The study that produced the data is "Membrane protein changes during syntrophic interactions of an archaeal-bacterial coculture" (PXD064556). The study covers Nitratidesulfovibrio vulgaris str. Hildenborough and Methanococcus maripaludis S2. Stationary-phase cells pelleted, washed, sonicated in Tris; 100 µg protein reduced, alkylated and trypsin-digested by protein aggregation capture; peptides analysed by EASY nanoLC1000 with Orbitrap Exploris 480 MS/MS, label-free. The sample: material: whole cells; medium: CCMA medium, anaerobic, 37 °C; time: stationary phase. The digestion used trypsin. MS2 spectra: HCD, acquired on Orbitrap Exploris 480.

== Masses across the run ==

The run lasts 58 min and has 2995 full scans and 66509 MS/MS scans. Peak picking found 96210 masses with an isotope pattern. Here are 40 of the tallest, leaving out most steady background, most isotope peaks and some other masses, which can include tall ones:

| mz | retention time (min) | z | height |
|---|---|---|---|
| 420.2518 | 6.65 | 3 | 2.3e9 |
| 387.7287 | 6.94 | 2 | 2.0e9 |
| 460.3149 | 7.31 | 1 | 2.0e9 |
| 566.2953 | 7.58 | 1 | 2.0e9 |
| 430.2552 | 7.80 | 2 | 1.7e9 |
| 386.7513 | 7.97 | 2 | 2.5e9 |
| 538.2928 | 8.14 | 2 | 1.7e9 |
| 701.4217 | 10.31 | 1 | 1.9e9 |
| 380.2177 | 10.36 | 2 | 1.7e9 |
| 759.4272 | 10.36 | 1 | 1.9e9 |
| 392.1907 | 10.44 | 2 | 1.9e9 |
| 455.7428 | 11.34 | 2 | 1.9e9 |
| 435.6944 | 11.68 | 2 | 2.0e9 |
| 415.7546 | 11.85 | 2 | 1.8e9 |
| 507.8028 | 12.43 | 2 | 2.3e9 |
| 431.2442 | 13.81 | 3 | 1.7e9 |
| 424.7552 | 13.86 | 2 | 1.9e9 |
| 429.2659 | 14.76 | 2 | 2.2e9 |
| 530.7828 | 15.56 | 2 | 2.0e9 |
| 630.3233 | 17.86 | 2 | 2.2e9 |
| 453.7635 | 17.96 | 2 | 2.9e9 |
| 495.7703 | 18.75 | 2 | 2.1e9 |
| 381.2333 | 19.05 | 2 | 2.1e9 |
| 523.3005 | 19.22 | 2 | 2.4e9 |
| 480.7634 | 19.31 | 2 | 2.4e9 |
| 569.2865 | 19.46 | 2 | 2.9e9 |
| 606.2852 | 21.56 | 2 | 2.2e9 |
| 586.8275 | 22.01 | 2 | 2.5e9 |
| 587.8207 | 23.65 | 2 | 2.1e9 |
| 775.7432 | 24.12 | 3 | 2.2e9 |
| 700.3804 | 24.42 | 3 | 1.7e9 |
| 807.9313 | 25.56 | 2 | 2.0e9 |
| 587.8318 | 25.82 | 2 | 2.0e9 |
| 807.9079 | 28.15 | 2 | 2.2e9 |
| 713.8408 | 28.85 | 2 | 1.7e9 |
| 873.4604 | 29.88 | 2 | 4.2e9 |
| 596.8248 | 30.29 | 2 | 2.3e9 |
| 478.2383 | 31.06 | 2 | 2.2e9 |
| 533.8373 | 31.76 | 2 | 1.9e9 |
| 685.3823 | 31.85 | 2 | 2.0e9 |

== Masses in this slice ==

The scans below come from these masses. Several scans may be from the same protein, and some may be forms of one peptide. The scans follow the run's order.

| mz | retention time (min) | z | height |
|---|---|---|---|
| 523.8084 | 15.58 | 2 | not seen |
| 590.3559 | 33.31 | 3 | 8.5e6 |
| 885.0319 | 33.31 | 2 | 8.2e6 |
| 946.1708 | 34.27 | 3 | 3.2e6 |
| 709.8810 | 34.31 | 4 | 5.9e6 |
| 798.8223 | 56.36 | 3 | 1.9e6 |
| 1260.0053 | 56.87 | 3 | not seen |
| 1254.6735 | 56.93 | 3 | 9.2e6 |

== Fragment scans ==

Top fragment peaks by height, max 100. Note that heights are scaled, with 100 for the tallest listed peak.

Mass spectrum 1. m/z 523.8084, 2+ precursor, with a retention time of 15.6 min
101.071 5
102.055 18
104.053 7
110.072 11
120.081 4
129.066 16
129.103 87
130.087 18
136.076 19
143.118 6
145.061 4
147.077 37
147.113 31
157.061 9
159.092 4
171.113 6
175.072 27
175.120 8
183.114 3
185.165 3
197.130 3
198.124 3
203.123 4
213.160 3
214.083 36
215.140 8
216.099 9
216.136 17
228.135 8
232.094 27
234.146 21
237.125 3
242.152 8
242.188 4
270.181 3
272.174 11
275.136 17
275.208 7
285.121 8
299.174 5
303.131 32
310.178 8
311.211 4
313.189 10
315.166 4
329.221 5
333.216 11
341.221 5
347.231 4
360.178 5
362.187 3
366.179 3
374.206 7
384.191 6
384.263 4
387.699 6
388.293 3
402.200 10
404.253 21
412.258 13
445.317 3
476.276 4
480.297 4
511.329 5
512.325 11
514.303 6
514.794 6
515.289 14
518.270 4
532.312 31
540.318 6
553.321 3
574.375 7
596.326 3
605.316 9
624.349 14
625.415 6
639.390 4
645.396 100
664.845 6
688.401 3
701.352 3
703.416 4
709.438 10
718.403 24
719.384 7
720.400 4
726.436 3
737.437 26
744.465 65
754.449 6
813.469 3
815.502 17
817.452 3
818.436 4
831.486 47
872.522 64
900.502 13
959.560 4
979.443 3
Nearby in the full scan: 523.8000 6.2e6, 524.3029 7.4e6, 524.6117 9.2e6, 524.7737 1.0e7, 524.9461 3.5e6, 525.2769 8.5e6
Matched peaks: y1 +K (147.113), y3 +SL (347.231), y4 +E (476.276), y5 +E (605.316), y6 +L (718.403), y7 +L (831.486), y8^2 +K (480.297), b2 +SK (216.136), b3 +L (329.221), b8 (900.502), y1-18 (129.103), y1-17 (130.087), y2-18 (242.188), y7-18 (813.469), b2-18 (198.124), b3-18 (311.211), precursor-17^2 (515.289), immonium E (102.055)
Rank 1: SKLLEESLK
Assignment confidence: 90%
Lower-ranked matches: none
From: Hypoxanthine/guanine phosphoribosyltransferase (hpt, Q6M0X3, Methanococcus maripaludis)

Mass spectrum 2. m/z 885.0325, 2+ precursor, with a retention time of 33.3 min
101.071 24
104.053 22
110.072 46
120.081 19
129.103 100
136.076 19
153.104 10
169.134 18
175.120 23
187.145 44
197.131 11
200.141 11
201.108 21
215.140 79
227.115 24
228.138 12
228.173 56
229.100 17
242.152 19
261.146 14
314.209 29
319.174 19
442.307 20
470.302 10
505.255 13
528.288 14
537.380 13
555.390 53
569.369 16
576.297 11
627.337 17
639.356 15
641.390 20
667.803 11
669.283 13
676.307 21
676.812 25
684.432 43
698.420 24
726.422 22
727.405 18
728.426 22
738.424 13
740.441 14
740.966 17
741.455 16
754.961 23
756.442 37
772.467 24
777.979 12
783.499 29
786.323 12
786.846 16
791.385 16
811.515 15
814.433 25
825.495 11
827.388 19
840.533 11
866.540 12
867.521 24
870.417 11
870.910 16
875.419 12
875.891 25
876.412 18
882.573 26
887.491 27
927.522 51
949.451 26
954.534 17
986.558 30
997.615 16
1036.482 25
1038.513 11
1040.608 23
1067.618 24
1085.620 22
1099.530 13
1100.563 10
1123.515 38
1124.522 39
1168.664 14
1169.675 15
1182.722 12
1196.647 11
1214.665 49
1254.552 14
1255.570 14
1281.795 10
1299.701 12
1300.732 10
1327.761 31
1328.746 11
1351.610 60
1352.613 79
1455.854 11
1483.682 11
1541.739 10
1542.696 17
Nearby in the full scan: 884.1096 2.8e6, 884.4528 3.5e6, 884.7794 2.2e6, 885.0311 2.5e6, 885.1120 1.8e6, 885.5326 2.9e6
Matched peaks: y2 +LE (261.146), y7 (772.467), y8 +D (887.491), y9 +V (986.558), y10 +V (1085.620), y11 +E (1214.665), y12 +I (1327.761), y13 +K (1455.854), y13^2 (728.426), b2 +TI (215.140), b3 +V (314.209), b4 +K (442.307), b5 +I (555.390), b6 +E (684.432), b7 +V (783.499), b8 +V (882.573), b9 +D (997.615), b11 +GK (1182.722), b12 +V (1281.795), b12^2 (641.390), b13^2 +N (698.420), b14^2 +I (754.961), b15^2 +L (811.515), y10-18 (1067.618), y11-18 (1196.647), y15-18^2 (825.495), b2-18 (197.131), b5-18 (537.380), a2 (187.145), int VKIE (470.302)
Rank 1: TIVKIEVVDGKVNILE
Assignment confidence: 99%
Lower-ranked matches: none
From: Hypoxanthine/guanine phosphoribosyltransferase (hpt, Q6M0X3, Methanococcus maripaludis)
Further peaks fit a co-eluting peptide: LSALKGDEILQMPMSSGTTNAWGSR (3+, m/z 884.12): y1 (175.120), y3 (319.174), y4 (505.255), y5 (576.297), y7 (791.385), b8 (814.433), b9 (927.522), y9 (949.451), y10 (1036.482), b10 (1040.608), y11 (1123.515), b11 (1168.664), b12 (1299.701), y13 (1351.610)

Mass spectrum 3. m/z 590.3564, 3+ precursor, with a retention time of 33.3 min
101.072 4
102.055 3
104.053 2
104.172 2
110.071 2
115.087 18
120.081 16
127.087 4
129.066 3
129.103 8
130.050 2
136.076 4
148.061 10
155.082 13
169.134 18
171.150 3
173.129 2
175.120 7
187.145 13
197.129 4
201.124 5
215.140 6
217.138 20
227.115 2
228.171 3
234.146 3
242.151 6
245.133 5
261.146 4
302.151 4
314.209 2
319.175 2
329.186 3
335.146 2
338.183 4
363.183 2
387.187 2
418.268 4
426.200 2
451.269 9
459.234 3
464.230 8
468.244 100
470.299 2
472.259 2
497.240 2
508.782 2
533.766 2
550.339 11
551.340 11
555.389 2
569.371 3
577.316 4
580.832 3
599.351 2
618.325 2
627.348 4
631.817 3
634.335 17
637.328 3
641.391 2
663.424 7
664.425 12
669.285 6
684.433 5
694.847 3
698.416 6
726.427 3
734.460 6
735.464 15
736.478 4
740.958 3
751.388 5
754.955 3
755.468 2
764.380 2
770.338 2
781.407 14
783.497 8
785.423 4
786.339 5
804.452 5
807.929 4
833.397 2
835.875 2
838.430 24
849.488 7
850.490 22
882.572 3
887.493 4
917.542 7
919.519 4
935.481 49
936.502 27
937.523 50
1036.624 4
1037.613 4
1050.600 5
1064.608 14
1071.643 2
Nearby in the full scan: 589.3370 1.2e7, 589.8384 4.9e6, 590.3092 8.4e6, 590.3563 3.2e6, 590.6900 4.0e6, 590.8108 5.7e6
Same neutral mass as scan 2, in a different charge state and at about the same time. Shared peaks include that scan's b6, b7, b8, b12^2, b13^2, b14^2, y2 and y8.
Matched peaks: y1 +E (148.061), y2 +L (261.146), y8 (887.493), b2 +TI (215.140), b3 +V (314.209), b5 +KI (555.389), b6 +E (684.433), b7 +V (783.497), b8 +V (882.572), b12^2 (641.391), b13^2 +N (698.416), b14^2 +I (754.955), y1-18 (130.050), b2-18 (197.129), a2 (187.145), immonium E (102.055)
Rank 1: TIVKIEVVDGKVNILE
Assignment confidence: 90%
Lower-ranked matches: none
From: Hypoxanthine/guanine phosphoribosyltransferase (hpt, Q6M0X3, Methanococcus maripaludis)
Further peaks fit a co-eluting peptide: GALSDALVLYR (2+, m/z 589.34): b2 (129.066), y1 (175.120), b3 (242.151), b4 (329.186), y2 (338.183), y3 (451.269), y4 (550.339), y5 (663.424), y6 (734.460), y7 (849.488)

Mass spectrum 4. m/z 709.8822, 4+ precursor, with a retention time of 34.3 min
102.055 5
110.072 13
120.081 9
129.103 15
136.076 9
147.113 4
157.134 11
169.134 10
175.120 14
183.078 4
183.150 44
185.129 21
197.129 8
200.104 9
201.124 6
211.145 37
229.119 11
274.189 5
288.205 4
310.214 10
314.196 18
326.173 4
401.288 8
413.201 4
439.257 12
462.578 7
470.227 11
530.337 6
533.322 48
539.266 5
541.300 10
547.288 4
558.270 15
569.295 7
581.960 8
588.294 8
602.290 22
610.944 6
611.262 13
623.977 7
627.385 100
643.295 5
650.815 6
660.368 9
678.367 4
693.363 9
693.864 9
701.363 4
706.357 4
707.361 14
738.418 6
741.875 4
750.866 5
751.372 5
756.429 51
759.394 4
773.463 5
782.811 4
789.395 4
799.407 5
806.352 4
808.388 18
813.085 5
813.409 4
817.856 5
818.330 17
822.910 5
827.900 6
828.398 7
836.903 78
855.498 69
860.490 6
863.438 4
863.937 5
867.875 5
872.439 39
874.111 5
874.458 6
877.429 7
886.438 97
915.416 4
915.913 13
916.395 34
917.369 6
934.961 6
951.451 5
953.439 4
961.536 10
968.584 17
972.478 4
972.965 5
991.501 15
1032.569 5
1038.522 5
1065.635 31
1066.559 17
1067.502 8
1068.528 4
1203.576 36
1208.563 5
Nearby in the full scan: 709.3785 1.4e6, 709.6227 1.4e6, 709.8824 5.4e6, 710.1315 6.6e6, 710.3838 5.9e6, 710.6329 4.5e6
Matched peaks: y1 +R (175.120), y2 +L (288.205), y3 +L (401.288), y4 +E (530.337), y5 +P (627.385), y5^2 (314.196), y6 +E (756.429), y7 +V (855.498), y8 +L (968.584), y9 +P (1065.635), y9^2 (533.322), b5 (643.295), b6 +Y (806.352), b7 +F (953.439), b9 +IH (1203.576), b9^2 (602.290), b10^2 +P (650.815), b11^2 +I (707.361), b13^2 +SD (808.388), b13^3 (539.266), b14^2 +G (836.903), b14^3 (558.270), b15^2 +V (886.438), b16^2 +P (934.961), b17^2 +L (991.501), y6-18 (738.418), y12-17^2 (660.368), b12-18^2 (741.875), b14-18^2 (827.900), b14-17^2 (828.398), b15-18^2 (877.429), int VP-28 (169.134), int PI-28 (183.150), int VP (197.129), int IS (201.124), int PI (211.145), int VE (229.119), int VPL (310.214), int VEP (326.173), int PLVE (439.257), int PISDG (470.227), int PISDGV (569.295), int YHYF (611.262), immonium E (102.055), immonium H (110.072), immonium F (120.081), immonium Y (136.076)
Rank 1: RGEYHYFIHPISDGVPLVEPELLR
Assignment confidence: 99%
Lower-ranked matches: none
From: Hypoxanthine/guanine phosphoribosyltransferase (hpt, Q6M0X3, Methanococcus maripaludis)

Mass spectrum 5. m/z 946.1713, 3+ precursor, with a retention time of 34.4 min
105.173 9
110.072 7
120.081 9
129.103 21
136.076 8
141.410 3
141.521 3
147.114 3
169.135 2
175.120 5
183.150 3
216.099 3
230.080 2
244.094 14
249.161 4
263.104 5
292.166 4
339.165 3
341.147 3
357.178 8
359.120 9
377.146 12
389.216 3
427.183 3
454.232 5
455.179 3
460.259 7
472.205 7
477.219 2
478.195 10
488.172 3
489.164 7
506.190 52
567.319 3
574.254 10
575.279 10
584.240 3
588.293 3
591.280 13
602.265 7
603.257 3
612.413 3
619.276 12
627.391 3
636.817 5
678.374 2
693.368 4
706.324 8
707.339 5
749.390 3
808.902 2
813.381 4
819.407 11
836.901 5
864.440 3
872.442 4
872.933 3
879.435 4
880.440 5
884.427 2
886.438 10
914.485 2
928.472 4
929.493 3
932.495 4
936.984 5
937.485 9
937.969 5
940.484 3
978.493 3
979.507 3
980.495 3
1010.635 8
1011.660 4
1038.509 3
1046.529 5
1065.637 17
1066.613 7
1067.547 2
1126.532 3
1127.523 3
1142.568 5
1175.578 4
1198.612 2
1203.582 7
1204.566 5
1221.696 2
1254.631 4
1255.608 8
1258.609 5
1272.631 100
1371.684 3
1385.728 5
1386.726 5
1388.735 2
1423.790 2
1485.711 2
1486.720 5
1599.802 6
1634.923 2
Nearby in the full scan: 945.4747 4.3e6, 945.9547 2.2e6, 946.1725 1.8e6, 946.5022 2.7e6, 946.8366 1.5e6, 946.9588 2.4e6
The same neutral mass as scan 4, at another charge and at about the same time. Shared peaks include that scan's b9, b14^2, b15^2, y1, y5 and y9.
Matched peaks: y1 +R (175.120), y5 (627.391), y9 (1065.637), y13 (1423.790), b7^2 (477.219), b9 +IH (1203.582), b14^2 (836.901), b15^2 +V (886.438), immonium H (110.072), immonium F (120.081), immonium Y (136.076)
Rank 1: RGEYHYFIHPISDGVPLVEPELLR
Assignment confidence: 90%
Lower-ranked matches: none
From: Hypoxanthine/guanine phosphoribosyltransferase (hpt, Q6M0X3, Methanococcus maripaludis)
Further peaks fit a co-eluting peptide: FDNEIPENILMDANQK (2+, m/z 945.95): y1 (147.114), b2 (263.104), b3 (377.146), y3 (389.216), b4 (506.190), y5 (575.279), b5 (619.276), y6 (706.324), y7 (819.407), y8 (932.495), y9 (1046.529), y10 (1175.578), y11 (1272.631)

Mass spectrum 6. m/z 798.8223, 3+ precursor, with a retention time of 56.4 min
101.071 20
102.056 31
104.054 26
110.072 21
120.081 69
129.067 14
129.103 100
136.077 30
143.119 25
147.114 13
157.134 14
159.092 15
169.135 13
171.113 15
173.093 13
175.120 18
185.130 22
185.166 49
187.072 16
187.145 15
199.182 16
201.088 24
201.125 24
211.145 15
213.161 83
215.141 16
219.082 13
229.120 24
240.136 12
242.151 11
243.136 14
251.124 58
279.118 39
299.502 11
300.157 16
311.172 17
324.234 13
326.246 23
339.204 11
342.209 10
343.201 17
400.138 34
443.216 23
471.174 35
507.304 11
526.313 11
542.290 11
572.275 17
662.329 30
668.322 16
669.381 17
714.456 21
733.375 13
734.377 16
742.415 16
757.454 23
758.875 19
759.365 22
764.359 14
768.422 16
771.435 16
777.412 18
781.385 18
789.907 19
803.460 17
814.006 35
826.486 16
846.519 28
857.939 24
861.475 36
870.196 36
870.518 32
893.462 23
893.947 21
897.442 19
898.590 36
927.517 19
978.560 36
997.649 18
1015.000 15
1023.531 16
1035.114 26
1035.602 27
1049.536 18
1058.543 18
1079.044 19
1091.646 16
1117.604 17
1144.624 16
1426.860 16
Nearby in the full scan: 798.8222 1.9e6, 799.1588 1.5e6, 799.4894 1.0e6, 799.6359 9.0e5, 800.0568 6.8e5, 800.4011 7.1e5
Matched peaks: y1 +R (175.120), y6 (714.456), y8 +AI (898.590), y9 +V (997.649), y14 (1426.860), y15^2 +S (757.454), y16^2 +I (814.006), y19^2 +DDV (978.560), y20^2 +L (1035.114), y21^2 +I (1091.646), b2 +VI (213.161), b3 +I (326.246), b6 +LDD (669.381), a2 (185.166), int LDDV (443.216)
Rank 1: VIILDDVISTGGTLVAIINALKR
Assignment confidence: 99%
Lower-ranked matches: none
From: Hypoxanthine/guanine phosphoribosyltransferase (hpt, Q6M0X3, Methanococcus maripaludis)

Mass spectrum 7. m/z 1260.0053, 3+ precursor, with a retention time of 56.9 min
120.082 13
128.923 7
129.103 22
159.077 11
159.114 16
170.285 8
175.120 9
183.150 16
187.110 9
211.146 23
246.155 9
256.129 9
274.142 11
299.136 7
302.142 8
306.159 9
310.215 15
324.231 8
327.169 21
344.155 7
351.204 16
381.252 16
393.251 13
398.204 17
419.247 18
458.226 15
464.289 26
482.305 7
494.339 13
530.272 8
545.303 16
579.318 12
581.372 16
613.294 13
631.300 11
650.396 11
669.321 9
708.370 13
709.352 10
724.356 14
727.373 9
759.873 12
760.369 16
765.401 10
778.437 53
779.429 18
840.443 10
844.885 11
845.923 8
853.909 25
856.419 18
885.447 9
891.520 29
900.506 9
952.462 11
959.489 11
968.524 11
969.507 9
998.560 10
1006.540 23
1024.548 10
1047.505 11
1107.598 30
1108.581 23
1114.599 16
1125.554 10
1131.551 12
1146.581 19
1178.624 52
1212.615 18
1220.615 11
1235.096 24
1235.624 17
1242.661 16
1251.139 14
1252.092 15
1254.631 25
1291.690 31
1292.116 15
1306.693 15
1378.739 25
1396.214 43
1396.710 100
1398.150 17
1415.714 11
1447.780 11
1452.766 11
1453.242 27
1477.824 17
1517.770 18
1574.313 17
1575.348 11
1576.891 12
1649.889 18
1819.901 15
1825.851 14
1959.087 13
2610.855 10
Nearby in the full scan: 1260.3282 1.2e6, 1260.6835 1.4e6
Matched peaks: y1 +R (175.120), y2 +M (306.159), y3 +I (419.247), y6 +PYV (778.437), y7 +I (891.520), y8 +D (1006.540), y9 +T (1107.598), y10 +A (1178.624), y11 +I (1291.690), y12 +S (1378.739), y13 +V (1477.824), y15 +TA (1649.889), y18 +PIV (1959.087), b9 (1047.505), b10 +V (1146.581), b13^2 +TAE (724.356), b14^2 +A (759.873), b16^2 +MG (853.909), b17 +I (1819.901), b16-18^2 (844.885), b24-17^2 (1235.624), int PIV (310.215), int IPI (324.231), int GIPI (381.252), int DVDK (458.226), int PIVTAV (581.372), b14^2 iso1 (760.369)
Rank 1: M[+15.9949]IDTDVDKIVTAEAMGIPIVTAVSIATDIPYVIMR
Assignment confidence: 99%
Lower-ranked matches: none
From: Hypoxanthine/guanine phosphoribosyltransferase (hpt, Q6M0X3, Methanococcus maripaludis)

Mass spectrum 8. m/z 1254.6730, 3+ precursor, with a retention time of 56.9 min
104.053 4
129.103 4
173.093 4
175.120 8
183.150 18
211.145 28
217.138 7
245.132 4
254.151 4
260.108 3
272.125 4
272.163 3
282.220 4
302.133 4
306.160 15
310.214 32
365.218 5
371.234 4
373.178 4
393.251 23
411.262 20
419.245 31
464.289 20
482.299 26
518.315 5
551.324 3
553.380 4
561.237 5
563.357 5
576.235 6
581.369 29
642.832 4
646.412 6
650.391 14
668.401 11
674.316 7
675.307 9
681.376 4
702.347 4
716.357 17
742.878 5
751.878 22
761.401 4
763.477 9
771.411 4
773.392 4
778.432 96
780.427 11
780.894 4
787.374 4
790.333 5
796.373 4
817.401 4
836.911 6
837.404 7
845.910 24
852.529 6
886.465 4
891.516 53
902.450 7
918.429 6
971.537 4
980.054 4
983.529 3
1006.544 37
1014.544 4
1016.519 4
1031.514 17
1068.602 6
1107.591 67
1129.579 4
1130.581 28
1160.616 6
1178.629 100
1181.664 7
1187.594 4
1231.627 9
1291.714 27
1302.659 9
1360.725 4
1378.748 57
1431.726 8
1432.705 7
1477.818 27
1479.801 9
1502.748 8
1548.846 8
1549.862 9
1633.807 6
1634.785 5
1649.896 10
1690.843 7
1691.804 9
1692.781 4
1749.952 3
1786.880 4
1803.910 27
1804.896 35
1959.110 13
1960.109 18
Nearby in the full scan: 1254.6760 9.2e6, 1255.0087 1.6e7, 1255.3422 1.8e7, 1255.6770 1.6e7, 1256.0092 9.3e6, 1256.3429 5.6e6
Compared with scan 7, this peptide measures about 16.00 Da lighter. Shared peaks include that scan's y8, y9, y10, y11, y12, y13, y15 and y18. Moved by the same mass, divided by the ion's charge: that scan's b9 to 1031.514, b10 to 1130.581, b13^2 to 716.357, b14^2 to 751.878, b16^2 to 845.910.
Matched peaks: y1 +R (175.120), y2 +M (306.160), y3 +I (419.245), y4 +V (518.315), y5 +Y (681.376), y6 +P (778.432), y7 +I (891.516), y8 +D (1006.544), y9 +T (1107.591), y10 +A (1178.629), y11 +I (1291.714), y12 +S (1378.748), y13 +V (1477.818), y14 +A (1548.846), y15 +T (1649.896), y18 +PIV (1959.110), y18^2 (980.054), b2 +MI (245.132), b5 +DTD (576.235), b6 +V (675.307), b7 +D (790.333), b8 +K (918.429), b9 +I (1031.514), b10 +V (1130.581), b11 +T (1231.627), b12 +A (1302.659), b13^2 +E (716.357), b14 +A (1502.748), b14^2 (751.878), b15^2 +M (817.401), b16^2 +G (845.910), b17 +I (1803.910), b17^2 (902.450), y6-17 (761.401), y10-18 (1160.616), y12-18 (1360.725), y18-17^2 (971.537), b12-18^2 (642.832), b14-18^2 (742.878), b16-18^2 (836.911), b17-17 (1786.880), a2 (217.138), int TA (173.093), int IP-28 (183.150), int IP (211.145), int VTA-18 (254.151), int AMG (260.108), int AEA (272.125), int VTA (272.163), int PIV (310.214), int PIVT (411.262), int PIVTA (482.299), int PIVTAV (581.369), immonium M (104.053), y14 iso1 (1549.862), y18 iso1 (1960.109)
Rank 1: MIDTDVDKIVTAEAMGIPIVTAVSIATDIPYVIMR
Assignment confidence: 99%
Lower-ranked matches: none
From: Hypoxanthine/guanine phosphoribosyltransferase (hpt, Q6M0X3, Methanococcus maripaludis)

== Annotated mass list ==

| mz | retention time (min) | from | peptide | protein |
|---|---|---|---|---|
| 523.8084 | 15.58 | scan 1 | SKLLEESLK | hpt |
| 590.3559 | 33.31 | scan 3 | TIVKIEVVDGKVNILE | hpt |
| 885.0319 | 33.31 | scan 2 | TIVKIEVVDGKVNILE | hpt |
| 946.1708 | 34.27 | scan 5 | RGEYHYFIHPISDGVPLVEPELLR | hpt |
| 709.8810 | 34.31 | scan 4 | RGEYHYFIHPISDGVPLVEPELLR | hpt |
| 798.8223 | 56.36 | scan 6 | VIILDDVISTGGTLVAIINALKR | hpt |
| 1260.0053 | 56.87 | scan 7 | M[+15.9949]IDTDVDKIVTAEAMGIPIVTAVSIATDIPYVIMR | hpt |
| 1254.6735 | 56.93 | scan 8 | MIDTDVDKIVTAEAMGIPIVTAVSIATDIPYVIMR | hpt |

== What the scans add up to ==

- Scans 1, 2, 3, 4, 5, 6, 7 and 8: 5 peptides of Hypoxanthine/guanine phosphoribosyltransferase (hpt, Q6M0X3, Methanococcus maripaludis). These scans cover residues 2-10, 17-40, 49-83, 117-139 and 170-185 of its 185 residues.